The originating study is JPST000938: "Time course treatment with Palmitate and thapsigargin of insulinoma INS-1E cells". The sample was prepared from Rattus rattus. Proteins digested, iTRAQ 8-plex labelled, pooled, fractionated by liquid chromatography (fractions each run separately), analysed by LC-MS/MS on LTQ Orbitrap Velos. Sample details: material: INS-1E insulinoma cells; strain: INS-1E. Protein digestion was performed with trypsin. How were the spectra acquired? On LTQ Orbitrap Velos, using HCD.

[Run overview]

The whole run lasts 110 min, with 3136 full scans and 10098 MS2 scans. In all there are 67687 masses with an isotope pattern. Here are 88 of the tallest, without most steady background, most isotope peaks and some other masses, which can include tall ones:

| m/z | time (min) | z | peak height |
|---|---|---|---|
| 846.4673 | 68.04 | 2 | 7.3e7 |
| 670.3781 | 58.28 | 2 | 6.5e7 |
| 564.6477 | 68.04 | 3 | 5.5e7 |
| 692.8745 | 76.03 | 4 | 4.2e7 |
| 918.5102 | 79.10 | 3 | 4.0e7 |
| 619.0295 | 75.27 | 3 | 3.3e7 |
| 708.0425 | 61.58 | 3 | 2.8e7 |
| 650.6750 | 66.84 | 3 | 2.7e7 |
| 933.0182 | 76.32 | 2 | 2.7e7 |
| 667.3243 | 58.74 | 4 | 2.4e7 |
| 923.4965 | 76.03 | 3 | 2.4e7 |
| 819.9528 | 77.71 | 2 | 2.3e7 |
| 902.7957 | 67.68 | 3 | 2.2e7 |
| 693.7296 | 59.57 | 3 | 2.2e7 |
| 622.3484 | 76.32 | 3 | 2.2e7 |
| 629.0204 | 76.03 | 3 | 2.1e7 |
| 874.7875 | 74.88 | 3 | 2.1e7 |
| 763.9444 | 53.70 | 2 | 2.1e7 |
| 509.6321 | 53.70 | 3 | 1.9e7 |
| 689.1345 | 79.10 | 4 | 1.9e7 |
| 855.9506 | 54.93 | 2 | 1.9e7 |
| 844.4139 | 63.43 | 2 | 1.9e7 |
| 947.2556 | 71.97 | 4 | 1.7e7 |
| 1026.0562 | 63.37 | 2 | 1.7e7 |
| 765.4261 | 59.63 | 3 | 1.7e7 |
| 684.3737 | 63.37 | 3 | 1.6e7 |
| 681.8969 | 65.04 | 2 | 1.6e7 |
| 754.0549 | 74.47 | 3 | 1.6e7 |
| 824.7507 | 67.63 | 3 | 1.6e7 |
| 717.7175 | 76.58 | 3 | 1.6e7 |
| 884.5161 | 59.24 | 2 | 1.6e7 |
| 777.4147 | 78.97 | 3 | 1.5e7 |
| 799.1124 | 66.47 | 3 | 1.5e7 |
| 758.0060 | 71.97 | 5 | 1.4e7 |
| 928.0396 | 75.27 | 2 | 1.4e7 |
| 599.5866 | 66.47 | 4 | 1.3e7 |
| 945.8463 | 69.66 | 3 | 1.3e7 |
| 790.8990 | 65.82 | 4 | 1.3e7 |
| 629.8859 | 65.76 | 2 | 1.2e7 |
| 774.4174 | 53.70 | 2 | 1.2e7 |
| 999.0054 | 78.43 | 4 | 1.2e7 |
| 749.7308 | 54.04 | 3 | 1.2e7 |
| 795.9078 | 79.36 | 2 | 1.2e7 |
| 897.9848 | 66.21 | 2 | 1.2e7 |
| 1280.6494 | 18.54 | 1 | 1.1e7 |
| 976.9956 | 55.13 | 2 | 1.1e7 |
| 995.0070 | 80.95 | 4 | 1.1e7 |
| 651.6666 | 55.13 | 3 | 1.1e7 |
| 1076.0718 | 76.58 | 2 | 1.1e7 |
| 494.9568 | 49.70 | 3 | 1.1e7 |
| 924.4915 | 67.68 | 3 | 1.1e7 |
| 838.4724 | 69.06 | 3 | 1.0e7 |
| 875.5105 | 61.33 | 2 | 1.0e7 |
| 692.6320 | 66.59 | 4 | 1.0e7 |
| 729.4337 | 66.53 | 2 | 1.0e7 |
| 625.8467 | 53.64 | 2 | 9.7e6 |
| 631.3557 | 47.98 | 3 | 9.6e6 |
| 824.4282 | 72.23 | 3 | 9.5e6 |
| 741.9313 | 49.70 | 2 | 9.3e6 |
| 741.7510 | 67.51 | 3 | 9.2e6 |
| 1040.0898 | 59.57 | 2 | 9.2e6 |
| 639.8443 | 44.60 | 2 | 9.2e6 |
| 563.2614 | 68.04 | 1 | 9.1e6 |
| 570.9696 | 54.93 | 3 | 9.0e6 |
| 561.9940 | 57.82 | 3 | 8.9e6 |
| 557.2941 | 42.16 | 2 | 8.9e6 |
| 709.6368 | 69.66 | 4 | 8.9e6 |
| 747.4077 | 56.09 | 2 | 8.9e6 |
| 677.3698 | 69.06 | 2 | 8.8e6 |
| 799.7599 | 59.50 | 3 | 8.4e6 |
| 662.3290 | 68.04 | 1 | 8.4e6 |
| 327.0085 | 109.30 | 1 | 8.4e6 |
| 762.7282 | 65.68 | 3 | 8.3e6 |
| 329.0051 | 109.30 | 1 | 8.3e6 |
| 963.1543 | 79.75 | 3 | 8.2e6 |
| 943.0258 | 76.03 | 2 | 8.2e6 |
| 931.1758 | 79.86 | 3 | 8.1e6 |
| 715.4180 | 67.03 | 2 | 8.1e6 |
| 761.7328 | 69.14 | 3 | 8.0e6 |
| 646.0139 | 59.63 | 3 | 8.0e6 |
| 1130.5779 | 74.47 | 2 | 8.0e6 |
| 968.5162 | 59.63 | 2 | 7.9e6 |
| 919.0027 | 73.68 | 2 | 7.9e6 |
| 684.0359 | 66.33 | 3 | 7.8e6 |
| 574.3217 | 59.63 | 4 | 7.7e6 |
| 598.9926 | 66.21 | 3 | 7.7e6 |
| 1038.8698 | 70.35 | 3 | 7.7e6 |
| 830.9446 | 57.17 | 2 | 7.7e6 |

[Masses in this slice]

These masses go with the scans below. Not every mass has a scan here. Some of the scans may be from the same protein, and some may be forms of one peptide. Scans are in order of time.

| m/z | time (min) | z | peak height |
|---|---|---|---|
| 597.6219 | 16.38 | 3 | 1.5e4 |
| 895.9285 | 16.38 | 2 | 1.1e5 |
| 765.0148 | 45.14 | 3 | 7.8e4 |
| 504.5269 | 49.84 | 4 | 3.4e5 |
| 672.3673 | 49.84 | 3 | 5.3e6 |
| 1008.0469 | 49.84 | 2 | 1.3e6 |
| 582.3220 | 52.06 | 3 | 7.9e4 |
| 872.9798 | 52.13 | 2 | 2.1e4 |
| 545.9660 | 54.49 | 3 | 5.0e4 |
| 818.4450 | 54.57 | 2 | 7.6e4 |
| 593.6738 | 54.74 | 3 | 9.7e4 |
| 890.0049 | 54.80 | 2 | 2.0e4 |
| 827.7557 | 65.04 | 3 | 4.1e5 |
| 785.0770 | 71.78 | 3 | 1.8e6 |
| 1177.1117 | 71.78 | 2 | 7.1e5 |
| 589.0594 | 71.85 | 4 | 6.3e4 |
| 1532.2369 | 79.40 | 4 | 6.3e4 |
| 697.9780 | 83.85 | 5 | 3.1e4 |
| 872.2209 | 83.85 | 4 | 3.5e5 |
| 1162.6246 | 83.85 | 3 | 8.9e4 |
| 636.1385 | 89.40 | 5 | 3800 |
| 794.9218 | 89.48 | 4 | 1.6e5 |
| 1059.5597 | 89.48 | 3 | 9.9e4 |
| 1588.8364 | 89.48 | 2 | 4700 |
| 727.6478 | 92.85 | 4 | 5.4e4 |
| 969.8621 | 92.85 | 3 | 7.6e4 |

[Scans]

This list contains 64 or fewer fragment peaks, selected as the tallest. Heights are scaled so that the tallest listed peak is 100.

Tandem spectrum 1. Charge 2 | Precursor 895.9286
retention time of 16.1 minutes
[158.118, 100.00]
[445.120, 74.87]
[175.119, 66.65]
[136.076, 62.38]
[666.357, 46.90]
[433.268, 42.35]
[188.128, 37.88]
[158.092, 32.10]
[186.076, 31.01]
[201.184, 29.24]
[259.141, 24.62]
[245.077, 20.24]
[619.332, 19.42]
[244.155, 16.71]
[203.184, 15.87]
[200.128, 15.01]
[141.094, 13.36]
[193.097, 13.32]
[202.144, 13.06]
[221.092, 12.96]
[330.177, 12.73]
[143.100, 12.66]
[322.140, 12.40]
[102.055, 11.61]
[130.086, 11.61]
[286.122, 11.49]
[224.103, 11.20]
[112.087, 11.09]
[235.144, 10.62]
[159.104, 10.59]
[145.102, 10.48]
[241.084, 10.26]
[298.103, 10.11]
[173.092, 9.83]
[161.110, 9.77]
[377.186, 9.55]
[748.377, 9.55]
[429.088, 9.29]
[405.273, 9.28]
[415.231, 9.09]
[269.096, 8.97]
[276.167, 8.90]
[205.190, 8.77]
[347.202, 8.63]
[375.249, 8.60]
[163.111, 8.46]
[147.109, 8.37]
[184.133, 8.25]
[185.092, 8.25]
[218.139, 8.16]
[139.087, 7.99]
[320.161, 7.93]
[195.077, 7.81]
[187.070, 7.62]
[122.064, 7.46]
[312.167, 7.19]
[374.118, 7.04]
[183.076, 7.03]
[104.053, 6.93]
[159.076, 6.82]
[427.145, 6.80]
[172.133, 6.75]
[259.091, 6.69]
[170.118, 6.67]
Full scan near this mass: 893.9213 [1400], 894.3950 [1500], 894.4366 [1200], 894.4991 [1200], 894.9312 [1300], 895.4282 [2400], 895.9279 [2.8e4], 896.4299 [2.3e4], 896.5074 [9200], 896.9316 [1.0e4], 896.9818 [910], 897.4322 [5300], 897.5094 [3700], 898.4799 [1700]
Potential peptides: {"[iTRAQ8plex]-QADEEM[Oxidation]TGYVATR": 0.99}
Protein: mitogen-activated protein kinase (Mapk11, A0A0G2KB06, Rattus norvegicus)
Fragment assignments:
102.055: imm E
104.053: imm M
112.087: imm R-NH3
136.076: imm Y
158.092: y1-NH3
175.119: y1
259.141: y2-NH3
276.167: y2
320.161: internal-GYV
322.140: internal-TGY
330.177: y3-NH3
347.202: y3
374.118: internal-DEE
405.273: a1
433.268: b1
619.332: b3
666.357: y6
748.377: b4

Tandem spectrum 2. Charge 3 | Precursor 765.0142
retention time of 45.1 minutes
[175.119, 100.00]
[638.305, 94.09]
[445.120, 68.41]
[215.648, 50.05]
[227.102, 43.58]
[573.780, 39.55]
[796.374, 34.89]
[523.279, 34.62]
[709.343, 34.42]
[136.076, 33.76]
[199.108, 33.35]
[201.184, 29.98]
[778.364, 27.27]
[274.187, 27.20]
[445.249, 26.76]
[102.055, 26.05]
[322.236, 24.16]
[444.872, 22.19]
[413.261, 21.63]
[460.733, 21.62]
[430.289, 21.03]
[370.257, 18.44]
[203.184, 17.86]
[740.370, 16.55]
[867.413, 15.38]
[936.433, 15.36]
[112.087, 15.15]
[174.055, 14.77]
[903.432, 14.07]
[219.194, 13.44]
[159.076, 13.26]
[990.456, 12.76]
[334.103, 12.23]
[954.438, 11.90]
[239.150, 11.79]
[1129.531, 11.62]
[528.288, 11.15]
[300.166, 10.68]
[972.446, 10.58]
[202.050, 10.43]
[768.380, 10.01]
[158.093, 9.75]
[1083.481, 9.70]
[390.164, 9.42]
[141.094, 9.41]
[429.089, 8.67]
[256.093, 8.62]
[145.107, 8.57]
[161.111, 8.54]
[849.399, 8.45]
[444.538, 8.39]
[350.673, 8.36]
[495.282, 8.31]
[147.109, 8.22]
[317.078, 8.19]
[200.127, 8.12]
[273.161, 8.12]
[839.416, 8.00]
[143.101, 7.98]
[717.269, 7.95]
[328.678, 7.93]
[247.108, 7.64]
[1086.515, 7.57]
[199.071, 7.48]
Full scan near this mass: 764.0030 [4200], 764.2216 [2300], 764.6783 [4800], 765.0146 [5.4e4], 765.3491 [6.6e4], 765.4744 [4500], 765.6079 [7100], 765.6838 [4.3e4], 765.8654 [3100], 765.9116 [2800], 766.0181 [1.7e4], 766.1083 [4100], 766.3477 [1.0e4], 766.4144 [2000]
Potential peptides: unassigned

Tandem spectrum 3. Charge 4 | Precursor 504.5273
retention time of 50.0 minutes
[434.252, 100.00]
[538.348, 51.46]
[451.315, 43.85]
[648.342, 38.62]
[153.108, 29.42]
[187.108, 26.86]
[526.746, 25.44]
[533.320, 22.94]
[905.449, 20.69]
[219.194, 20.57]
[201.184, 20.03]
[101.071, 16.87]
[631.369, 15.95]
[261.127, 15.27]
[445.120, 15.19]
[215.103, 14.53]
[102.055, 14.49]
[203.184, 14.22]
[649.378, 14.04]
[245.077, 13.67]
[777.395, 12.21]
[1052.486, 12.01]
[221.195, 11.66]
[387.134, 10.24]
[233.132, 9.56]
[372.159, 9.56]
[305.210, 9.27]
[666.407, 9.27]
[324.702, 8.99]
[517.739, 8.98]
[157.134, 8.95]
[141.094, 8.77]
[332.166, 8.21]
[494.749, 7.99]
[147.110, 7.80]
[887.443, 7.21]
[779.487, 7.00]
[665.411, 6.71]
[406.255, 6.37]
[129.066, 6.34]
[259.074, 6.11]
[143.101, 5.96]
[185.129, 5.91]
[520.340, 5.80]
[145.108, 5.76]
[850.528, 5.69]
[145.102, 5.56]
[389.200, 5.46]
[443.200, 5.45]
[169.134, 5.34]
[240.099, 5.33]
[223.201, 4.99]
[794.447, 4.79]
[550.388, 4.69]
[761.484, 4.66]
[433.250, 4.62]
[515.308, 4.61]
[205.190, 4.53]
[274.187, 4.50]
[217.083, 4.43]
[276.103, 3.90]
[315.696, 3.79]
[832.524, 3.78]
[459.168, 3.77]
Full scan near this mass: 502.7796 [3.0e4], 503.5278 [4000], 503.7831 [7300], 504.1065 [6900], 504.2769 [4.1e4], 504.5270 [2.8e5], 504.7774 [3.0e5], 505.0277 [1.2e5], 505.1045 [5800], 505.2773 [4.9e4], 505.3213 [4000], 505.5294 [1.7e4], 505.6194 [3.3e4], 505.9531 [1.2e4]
Potential peptides: {"[iTRAQ8plex]-EVDEQM[Oxidation]LAIQSK[iTRAQ8plex]": 0.99}
Protein: Tubulin beta-3 chain (Tubb3, Q4QRB4, Rattus norvegicus)
Fragment assignments:
101.071: imm Q
102.055: imm E
157.134: internal-LA-CO
185.129: internal-LA
187.108: internal-VD-CO
215.103: internal-VD
217.083: internal-DE-CO
233.132: internal-M[Oxidation]L-CO
245.077: internal-DE
261.127: internal-M[Oxidation]L
276.103: internal-QM[Oxidation]
305.210: cleaved tag
324.702: y3-H2O^2
332.166: internal-M[Oxidation]LA
406.255: a1
434.252: b1
451.315: y1
515.308: b2-H2O
520.340: y2-H2O
533.320: b2
538.348: y2
648.342: b3
649.378: y3-NH3
666.407: y3
761.484: y4-H2O
777.395: b4
779.487: y4
832.524: y5-H2O
850.528: y5
887.443: b5-H2O
905.449: b5
1052.486: b6

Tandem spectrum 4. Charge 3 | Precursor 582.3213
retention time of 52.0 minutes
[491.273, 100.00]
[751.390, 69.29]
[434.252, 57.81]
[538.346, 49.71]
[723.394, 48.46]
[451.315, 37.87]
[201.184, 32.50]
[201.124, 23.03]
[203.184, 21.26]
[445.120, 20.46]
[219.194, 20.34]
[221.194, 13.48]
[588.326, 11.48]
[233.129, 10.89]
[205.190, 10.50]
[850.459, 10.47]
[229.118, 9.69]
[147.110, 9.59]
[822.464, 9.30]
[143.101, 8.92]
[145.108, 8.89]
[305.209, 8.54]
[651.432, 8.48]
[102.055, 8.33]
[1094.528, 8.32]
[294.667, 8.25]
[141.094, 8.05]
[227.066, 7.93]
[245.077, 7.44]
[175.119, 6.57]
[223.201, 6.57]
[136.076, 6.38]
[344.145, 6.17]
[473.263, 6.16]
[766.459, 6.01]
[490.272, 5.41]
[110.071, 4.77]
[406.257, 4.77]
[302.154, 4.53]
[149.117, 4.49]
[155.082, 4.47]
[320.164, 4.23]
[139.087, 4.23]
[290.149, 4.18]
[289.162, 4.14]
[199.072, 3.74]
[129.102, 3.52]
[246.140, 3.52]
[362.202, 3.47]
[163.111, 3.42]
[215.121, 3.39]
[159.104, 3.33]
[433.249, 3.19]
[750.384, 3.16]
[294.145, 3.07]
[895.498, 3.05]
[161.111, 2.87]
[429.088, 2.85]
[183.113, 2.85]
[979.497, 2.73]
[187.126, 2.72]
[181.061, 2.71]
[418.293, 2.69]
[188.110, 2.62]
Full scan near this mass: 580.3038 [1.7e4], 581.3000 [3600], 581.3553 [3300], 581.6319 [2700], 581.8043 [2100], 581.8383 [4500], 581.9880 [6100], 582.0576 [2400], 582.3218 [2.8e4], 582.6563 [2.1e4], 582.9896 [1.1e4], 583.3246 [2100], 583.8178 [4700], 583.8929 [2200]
Potential peptides: {"[iTRAQ8plex]-EGPYVEDLSK[iTRAQ8plex]": 0.99}
Protein: Kinesin family member 16B (Kif16b, A0ABK0L5F9, Rattus norvegicus)
Fragment assignments:
102.055: imm E
136.076: imm Y
155.082: internal-GP
183.113: internal-LS-H2O
201.124: internal-LS
227.066: internal-ED-H2O
229.118: internal-VE
245.077: internal-ED
305.209: cleaved tag
344.145: internal-VED
406.257: a1
434.252: b1
451.315: y1
473.263: b2-H2O
491.273: b2
538.346: y2
588.326: b3
651.432: y3
723.394: a4
751.390: b4
766.459: y4
822.464: a5
850.459: b5
895.498: y5
979.497: b6
1094.528: b7

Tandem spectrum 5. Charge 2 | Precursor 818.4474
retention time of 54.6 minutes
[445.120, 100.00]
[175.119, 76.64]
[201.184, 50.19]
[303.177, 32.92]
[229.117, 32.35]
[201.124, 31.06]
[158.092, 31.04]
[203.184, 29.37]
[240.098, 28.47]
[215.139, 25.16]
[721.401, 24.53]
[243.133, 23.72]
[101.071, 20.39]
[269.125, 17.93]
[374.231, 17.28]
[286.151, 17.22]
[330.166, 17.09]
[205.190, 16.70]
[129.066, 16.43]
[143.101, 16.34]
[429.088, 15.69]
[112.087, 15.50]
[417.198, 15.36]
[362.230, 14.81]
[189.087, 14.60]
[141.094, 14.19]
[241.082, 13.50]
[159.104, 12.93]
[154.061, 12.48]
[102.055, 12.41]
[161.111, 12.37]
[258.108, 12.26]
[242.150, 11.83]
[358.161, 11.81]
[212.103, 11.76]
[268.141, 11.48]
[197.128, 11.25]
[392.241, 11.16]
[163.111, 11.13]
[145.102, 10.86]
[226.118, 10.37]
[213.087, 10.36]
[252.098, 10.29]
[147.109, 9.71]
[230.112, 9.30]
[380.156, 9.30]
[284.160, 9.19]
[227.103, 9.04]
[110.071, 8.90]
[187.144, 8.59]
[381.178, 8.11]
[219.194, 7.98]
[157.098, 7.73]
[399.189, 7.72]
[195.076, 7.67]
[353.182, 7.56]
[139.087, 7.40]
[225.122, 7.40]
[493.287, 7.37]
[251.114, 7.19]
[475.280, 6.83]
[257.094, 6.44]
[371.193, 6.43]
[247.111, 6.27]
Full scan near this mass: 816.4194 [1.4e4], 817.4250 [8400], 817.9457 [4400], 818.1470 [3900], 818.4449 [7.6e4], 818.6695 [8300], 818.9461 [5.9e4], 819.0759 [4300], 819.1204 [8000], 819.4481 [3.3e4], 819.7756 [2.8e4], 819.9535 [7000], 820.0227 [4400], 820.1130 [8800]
Potential peptides: {"[iTRAQ8plex]-STLDLEIQEQR": 0.98}
Protein: Kinesin family member 16B (Kif16b, A0ABK0L5F9, Rattus norvegicus)
Fragment assignments:
101.071: imm Q
102.055: imm E
112.087: imm R-NH3
158.092: y1-NH3
175.119: y1
286.151: y2-NH3
303.177: y2
392.241: b1
475.280: b2-H2O
493.287: b2
721.401: b4

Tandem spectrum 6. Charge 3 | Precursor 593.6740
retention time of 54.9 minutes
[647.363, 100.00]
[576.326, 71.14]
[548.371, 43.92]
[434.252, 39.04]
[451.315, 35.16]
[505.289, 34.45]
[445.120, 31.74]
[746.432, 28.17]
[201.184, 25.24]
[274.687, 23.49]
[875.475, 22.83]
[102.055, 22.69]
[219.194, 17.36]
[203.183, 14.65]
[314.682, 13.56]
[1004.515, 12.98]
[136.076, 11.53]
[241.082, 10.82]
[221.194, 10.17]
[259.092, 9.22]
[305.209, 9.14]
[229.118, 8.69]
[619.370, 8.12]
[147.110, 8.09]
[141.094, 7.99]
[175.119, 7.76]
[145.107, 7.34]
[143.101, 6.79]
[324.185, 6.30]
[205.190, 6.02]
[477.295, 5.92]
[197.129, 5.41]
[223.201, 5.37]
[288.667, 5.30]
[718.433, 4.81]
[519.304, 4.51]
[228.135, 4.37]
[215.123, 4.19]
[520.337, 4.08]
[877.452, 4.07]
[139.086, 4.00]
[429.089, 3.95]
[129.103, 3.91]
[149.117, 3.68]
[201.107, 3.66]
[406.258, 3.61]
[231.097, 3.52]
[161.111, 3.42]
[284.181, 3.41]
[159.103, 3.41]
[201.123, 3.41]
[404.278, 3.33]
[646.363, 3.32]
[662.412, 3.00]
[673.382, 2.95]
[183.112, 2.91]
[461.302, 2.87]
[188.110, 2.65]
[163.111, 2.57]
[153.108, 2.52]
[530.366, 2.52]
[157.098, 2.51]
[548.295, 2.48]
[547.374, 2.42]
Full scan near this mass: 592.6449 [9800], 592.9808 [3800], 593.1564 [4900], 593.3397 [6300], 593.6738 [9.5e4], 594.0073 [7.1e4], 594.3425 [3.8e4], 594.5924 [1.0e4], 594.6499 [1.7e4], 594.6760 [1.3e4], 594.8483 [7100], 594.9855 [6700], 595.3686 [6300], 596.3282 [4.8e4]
Potential peptides: {"[iTRAQ8plex]-EAAAVEELNPK[iTRAQ8plex]": 0.99}
Protein: Nucleosome assembly protein 1-like 4 (Nap1l4, Q5U2Z3, Rattus norvegicus)
Fragment assignments:
102.055: imm E
201.123: internal-VE-CO
228.135: internal-LN
229.118: internal-VE
231.097: internal-EE-CO
241.082: internal-EE-H2O
259.092: internal-EE
274.687: y2^2
305.209: cleaved tag
406.258: a1
434.252: b1
451.315: y1
477.295: a2
505.289: b2
548.371: y2
576.326: b3
619.370: a4
647.363: b4
662.412: y3
673.382: y10^2
718.433: a5
746.432: b5
875.475: b6
1004.515: b7

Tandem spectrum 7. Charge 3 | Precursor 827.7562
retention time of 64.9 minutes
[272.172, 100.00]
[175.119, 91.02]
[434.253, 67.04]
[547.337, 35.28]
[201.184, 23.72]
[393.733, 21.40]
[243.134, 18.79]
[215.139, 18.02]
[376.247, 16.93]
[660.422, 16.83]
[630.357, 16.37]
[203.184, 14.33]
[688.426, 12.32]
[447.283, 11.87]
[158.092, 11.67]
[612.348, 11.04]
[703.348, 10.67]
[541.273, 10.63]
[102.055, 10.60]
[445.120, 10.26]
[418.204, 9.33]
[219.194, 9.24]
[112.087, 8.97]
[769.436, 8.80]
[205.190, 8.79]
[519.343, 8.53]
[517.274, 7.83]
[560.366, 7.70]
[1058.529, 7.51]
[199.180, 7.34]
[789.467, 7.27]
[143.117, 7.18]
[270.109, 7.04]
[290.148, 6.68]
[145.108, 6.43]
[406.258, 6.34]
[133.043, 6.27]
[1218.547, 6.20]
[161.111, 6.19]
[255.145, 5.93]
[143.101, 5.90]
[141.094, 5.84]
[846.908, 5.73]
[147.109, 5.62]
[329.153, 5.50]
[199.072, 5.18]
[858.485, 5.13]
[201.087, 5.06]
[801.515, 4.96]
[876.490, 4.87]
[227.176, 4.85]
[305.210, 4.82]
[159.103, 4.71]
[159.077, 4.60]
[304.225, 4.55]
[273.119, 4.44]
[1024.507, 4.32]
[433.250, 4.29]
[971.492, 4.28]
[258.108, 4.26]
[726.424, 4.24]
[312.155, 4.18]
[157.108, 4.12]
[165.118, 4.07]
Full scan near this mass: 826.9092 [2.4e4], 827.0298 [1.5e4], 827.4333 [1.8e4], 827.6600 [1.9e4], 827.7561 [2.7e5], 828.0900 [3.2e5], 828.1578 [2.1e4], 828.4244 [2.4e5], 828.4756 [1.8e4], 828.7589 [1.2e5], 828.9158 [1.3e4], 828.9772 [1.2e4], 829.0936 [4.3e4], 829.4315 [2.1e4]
Potential peptides: {"[iTRAQ8plex]-ELIESAEGIC[Carbamidomethyl]SSDRLVQDR": 0.99}
Protein: Ring finger protein 213 (Rnf213, A0A8I6AKP6, Rattus norvegicus)
Fragment assignments:
102.055: imm E
112.087: imm R-NH3
133.043: imm C(cam)
157.108: y1-H2O
158.092: y1-NH3
159.077: internal-SA
175.119: y1
199.180: internal-LI-CO
201.087: internal-AE
215.139: internal-IE-CO
227.176: internal-LI
243.134: internal-IE
258.108: internal-AEG
273.119: y2-NH3
290.148: y2
305.210: cleaved tag
393.733: y6^2
406.258: a1
418.204: y3
434.253: b1
517.274: y4
519.343: a2
547.337: b2
612.348: y5-H2O
630.357: y5
660.422: b3
703.348: y12^2
769.436: y6-NH3
789.467: b4
846.908: y15^2
858.485: b5-H2O
876.490: b5
971.492: y8-NH3
1024.507: y18^2
1218.547: y10-NH3

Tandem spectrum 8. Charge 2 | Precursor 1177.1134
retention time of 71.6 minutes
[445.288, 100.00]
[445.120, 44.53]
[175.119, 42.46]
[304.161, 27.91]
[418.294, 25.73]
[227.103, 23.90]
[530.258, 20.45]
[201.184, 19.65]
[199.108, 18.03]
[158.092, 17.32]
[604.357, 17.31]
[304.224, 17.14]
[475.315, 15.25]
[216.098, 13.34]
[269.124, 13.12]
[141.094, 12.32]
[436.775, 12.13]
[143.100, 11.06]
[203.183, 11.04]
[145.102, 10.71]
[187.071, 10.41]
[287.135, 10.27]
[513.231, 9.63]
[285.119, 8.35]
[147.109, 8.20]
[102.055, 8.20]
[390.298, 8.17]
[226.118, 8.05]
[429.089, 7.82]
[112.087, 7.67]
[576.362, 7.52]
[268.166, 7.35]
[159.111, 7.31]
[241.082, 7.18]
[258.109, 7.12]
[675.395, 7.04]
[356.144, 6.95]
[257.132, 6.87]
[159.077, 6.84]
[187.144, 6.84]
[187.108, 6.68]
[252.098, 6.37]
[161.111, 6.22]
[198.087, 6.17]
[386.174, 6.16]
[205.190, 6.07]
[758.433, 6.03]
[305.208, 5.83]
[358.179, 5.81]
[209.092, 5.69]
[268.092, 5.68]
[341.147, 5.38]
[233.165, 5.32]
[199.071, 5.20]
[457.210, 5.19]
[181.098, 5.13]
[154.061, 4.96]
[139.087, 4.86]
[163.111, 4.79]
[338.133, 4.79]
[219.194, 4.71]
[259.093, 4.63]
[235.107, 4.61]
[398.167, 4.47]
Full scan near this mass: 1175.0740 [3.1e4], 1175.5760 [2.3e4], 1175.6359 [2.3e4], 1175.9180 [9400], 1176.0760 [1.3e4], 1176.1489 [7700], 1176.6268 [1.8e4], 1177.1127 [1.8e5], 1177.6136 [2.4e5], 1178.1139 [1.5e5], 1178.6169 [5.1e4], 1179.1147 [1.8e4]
Potential peptides: {"[iTRAQ8plex]-LGEATLFSQSAVSVEPEER": 0.90}
Protein: RCG55996 (rCG_55996, A6IAZ6, Rattus norvegicus)
Fragment assignments:
102.055: imm E
112.087: imm R-NH3
158.092: y1-NH3
175.119: y1
258.109: internal-GEA
287.135: y2-NH3
304.161: y2
305.208: cleaved tag
338.133: internal-EPE-H2O
356.144: internal-EPE
390.298: a1
418.294: b1
475.315: b2
513.231: y4-NH3
530.258: y4
576.362: a3
604.357: b3
675.395: b4
758.433: b5-H2O

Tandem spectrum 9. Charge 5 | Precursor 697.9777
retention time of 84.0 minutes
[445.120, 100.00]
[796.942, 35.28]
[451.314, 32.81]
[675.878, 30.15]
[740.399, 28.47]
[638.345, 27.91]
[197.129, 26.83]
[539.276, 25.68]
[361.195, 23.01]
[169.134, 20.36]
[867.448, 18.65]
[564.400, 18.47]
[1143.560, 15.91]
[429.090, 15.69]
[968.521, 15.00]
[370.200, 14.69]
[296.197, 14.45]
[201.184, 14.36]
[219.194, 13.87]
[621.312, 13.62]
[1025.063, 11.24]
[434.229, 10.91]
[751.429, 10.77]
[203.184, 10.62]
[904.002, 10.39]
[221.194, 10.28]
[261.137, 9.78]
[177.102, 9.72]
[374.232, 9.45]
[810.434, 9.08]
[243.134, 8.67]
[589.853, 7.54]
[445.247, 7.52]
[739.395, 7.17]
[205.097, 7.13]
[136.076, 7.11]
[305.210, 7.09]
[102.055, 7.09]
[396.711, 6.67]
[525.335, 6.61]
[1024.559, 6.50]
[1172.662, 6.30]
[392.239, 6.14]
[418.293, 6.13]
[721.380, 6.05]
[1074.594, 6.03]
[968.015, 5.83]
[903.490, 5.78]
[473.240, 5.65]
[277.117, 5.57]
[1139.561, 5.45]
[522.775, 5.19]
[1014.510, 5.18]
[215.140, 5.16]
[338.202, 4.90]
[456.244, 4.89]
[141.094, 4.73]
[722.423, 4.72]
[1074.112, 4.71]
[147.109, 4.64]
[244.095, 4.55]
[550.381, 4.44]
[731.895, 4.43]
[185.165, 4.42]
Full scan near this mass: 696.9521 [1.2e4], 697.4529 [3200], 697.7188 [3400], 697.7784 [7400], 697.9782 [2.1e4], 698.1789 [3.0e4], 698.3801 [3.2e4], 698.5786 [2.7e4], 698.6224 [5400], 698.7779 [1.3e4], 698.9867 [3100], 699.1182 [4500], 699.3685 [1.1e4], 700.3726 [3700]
Potential peptides: {"[iTRAQ8plex]-SM[Oxidation]VTAGFEPVVIENVLEGDELRTDLK[iTRAQ8plex]": 0.99}
Protein: O-phosphoseryl-tRNA(Sec) selenium transferase (Sepsecs, A6IJH3, Rattus norvegicus)
Fragment assignments:
102.055: imm E
296.197: internal-PVV
305.210: cleaved tag
392.239: b1
451.314: y1
456.244: internal-VIEN
473.240: internal-FEPV
525.335: y6^2
539.276: b2
564.400: y2
589.853: y7^2
638.345: b3
675.878: y9^2
721.380: b4-H2O
731.895: y10-NH3^2
739.395: b4
740.399: y10^2
796.942: y11^2
810.434: b5
867.448: b6
903.490: y13^2
904.002: y13^2 M+1
968.015: y14^2
1014.510: b7
1024.559: y15^2
1025.063: y15^2 M+1
1143.560: b8

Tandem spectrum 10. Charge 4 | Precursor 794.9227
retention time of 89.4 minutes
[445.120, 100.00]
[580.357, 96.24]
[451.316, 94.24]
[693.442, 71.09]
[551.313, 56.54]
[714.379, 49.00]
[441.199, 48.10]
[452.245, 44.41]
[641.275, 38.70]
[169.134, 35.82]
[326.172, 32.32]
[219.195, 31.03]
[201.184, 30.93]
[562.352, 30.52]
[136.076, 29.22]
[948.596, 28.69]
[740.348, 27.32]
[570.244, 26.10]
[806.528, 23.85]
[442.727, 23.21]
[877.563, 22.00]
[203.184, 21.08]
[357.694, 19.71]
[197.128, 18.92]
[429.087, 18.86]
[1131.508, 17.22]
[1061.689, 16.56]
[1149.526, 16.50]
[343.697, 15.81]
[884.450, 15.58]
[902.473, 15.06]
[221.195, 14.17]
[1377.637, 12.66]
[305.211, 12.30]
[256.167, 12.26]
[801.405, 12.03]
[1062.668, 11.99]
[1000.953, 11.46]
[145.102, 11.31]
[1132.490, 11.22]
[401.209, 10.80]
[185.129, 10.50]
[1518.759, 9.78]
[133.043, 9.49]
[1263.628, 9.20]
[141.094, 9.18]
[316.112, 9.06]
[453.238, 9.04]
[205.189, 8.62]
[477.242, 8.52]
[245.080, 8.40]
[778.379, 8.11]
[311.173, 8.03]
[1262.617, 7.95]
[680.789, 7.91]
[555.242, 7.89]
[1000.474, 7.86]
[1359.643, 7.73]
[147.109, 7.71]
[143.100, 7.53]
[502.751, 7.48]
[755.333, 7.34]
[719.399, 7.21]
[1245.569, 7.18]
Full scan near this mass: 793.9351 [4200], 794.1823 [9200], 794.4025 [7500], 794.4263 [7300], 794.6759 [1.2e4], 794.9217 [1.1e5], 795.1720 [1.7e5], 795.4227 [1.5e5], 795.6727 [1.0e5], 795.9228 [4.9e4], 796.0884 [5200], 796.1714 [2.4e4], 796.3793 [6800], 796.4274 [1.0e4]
Potential peptides: {"[iTRAQ8plex]-M[Oxidation]VYSTC[Carbamidomethyl]SLNPVEDEAVIAALLEK[iTRAQ8plex]": 0.99}
Protein: tRNA (cytosine(34)-C(5))-methyltransferase (Nsun2, D4A3S8, Rattus norvegicus)
Fragment assignments:
133.043: imm C(cam)
136.076: imm Y
169.134: internal-PV-CO
185.129: internal-IA
197.128: internal-PV
245.080: internal-ED
256.167: internal-IAA
305.211: cleaved tag
311.173: internal-NPV
316.112: internal-DEA
326.172: internal-PVE
441.199: internal-PVED
451.316: y1
452.245: b1
551.313: b2
562.352: y2-H2O
570.244: internal-PVEDE
580.357: y2
641.275: internal-PVEDEA
693.442: y3
714.379: b3
801.405: b4
806.528: y4
877.563: y5
884.450: b5-H2O
948.596: y6
1061.689: y7
1131.508: b7-H2O
1149.526: b7
1262.617: b8
1263.628: b8 M+1

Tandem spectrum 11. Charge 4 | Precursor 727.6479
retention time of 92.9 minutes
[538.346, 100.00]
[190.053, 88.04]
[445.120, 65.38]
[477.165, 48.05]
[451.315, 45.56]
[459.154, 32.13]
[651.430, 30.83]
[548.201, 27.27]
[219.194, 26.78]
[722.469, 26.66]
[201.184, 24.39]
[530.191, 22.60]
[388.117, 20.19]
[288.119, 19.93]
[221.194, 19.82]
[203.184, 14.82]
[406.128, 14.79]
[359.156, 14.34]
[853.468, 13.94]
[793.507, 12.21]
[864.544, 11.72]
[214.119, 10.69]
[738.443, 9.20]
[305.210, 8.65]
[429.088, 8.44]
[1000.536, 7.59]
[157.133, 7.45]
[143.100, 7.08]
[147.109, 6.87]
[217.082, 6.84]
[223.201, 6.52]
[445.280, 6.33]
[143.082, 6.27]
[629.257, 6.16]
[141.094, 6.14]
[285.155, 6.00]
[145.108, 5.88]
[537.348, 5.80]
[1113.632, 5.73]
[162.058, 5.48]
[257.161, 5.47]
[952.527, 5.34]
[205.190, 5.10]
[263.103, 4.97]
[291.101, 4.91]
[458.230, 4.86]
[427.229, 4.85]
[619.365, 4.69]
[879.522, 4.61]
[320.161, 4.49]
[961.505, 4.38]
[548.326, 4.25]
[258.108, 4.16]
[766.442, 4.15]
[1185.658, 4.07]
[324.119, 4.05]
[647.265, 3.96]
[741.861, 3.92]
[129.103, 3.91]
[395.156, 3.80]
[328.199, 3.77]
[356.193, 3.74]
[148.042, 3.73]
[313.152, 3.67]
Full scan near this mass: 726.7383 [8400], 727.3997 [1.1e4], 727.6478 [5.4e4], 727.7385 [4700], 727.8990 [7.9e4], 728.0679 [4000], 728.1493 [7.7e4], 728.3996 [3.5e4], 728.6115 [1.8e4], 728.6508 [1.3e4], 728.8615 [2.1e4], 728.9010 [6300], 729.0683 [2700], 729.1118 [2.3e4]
Potential peptides: {"[Acetyl]-M[Oxidation]TDAAVSFAK[iTRAQ8plex]DFLAGGVAAAISK[iTRAQ8plex]": 0.99}
Protein: ADP/ATP translocase 2 (Slc25a5, Q09073, Rattus norvegicus)
Fragment assignments:
143.082: internal-AA
162.058: a1
190.053: b1
214.119: internal-GGV
217.082: internal-TD
258.108: internal-DAA
263.103: a2
285.155: internal-AGGV
288.119: internal-TDA
291.101: b2
305.210: cleaved tag
359.156: internal-TDAA
388.117: b3-H2O
406.128: b3
451.315: y1
459.154: b4-H2O
477.165: b4
530.191: b5-H2O
538.346: y2
548.201: b5
548.326: internal-K[iTRAQ8plex]D
619.365: internal-AK[iTRAQ8plex]D
629.257: b6-H2O
647.265: b6
651.430: y3
722.469: y4
738.443: internal-SFAK[iTRAQ8plex]
741.861: b11-NH3^2
766.442: internal-FAK[iTRAQ8plex]D
793.507: y5
864.544: y6

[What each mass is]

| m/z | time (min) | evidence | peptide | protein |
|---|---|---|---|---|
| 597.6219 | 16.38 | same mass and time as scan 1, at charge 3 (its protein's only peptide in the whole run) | [iTRAQ8plex]-QADEEM[Oxidation]TGYVATR | Mapk11 (rests on one peptide) |
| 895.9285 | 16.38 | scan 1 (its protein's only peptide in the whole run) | [iTRAQ8plex]-QADEEM[Oxidation]TGYVATR | Mapk11 (rests on one peptide) |
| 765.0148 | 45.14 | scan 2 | not assigned | - |
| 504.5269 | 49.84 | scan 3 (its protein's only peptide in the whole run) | [iTRAQ8plex]-EVDEQM[Oxidation]LAIQSK[iTRAQ8plex] | Tubb3 (rests on one peptide) |
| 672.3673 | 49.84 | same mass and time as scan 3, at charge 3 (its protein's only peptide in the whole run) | [iTRAQ8plex]-EVDEQM[Oxidation]LAIQSK[iTRAQ8plex] | Tubb3 (rests on one peptide) |
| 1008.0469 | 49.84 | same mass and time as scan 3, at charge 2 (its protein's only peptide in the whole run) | [iTRAQ8plex]-EVDEQM[Oxidation]LAIQSK[iTRAQ8plex] | Tubb3 (rests on one peptide) |
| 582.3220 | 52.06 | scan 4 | [iTRAQ8plex]-EGPYVEDLSK[iTRAQ8plex] | Kif16b |
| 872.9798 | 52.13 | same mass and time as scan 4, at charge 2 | [iTRAQ8plex]-EGPYVEDLSK[iTRAQ8plex] | Kif16b |
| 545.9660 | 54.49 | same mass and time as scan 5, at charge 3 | [iTRAQ8plex]-STLDLEIQEQR | Kif16b |
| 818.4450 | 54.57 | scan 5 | [iTRAQ8plex]-STLDLEIQEQR | Kif16b |
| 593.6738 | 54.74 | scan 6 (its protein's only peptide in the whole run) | [iTRAQ8plex]-EAAAVEELNPK[iTRAQ8plex] | Nap1l4 (rests on one peptide) |
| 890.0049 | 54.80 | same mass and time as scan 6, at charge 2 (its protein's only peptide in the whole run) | [iTRAQ8plex]-EAAAVEELNPK[iTRAQ8plex] | Nap1l4 (rests on one peptide) |
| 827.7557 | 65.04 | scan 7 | [iTRAQ8plex]-ELIESAEGIC[Carbamidomethyl]SSDRLVQDR | Rnf213 |
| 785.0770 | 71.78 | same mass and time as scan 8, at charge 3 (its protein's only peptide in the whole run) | [iTRAQ8plex]-LGEATLFSQSAVSVEPEER | RCG55996 (A6IAZ6) (rests on one peptide) |
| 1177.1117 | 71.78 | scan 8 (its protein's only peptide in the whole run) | [iTRAQ8plex]-LGEATLFSQSAVSVEPEER | RCG55996 (A6IAZ6) (rests on one peptide) |
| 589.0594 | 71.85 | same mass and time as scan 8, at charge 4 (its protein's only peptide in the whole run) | [iTRAQ8plex]-LGEATLFSQSAVSVEPEER | RCG55996 (A6IAZ6) (rests on one peptide) |
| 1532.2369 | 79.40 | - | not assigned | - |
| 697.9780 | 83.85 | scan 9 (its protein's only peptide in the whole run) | [iTRAQ8plex]-SM[Oxidation]VTAGFEPVVIENVLEGDELRTDLK[iTRAQ8plex] | Sepsecs (rests on one peptide) |
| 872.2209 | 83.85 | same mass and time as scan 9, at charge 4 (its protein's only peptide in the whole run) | [iTRAQ8plex]-SM[Oxidation]VTAGFEPVVIENVLEGDELRTDLK[iTRAQ8plex] | Sepsecs (rests on one peptide) |
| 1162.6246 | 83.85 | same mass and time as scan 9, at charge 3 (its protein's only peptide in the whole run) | [iTRAQ8plex]-SM[Oxidation]VTAGFEPVVIENVLEGDELRTDLK[iTRAQ8plex] | Sepsecs (rests on one peptide) |
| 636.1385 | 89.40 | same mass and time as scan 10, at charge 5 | [iTRAQ8plex]-M[Oxidation]VYSTC[Carbamidomethyl]SLNPVEDEAVIAALLEK[iTRAQ8plex] | Nsun2 |
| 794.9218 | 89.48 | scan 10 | [iTRAQ8plex]-M[Oxidation]VYSTC[Carbamidomethyl]SLNPVEDEAVIAALLEK[iTRAQ8plex] | Nsun2 |
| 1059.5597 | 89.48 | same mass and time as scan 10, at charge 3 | [iTRAQ8plex]-M[Oxidation]VYSTC[Carbamidomethyl]SLNPVEDEAVIAALLEK[iTRAQ8plex] | Nsun2 |
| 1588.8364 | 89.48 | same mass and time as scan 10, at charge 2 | [iTRAQ8plex]-M[Oxidation]VYSTC[Carbamidomethyl]SLNPVEDEAVIAALLEK[iTRAQ8plex] | Nsun2 |
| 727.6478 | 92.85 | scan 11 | [Acetyl]-M[Oxidation]TDAAVSFAK[iTRAQ8plex]DFLAGGVAAAISK[iTRAQ8plex] | Slc25a5 |
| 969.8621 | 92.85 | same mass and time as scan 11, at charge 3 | [Acetyl]-M[Oxidation]TDAAVSFAK[iTRAQ8plex]DFLAGGVAAAISK[iTRAQ8plex] | Slc25a5 |

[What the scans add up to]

- Scans 4 and 5: 2 peptides of Kinesin family member 16B (Kif16b, A0ABK0L5F9, Rattus norvegicus). These scans cover residues 180-189 and 1020-1030 of its 1385 residues.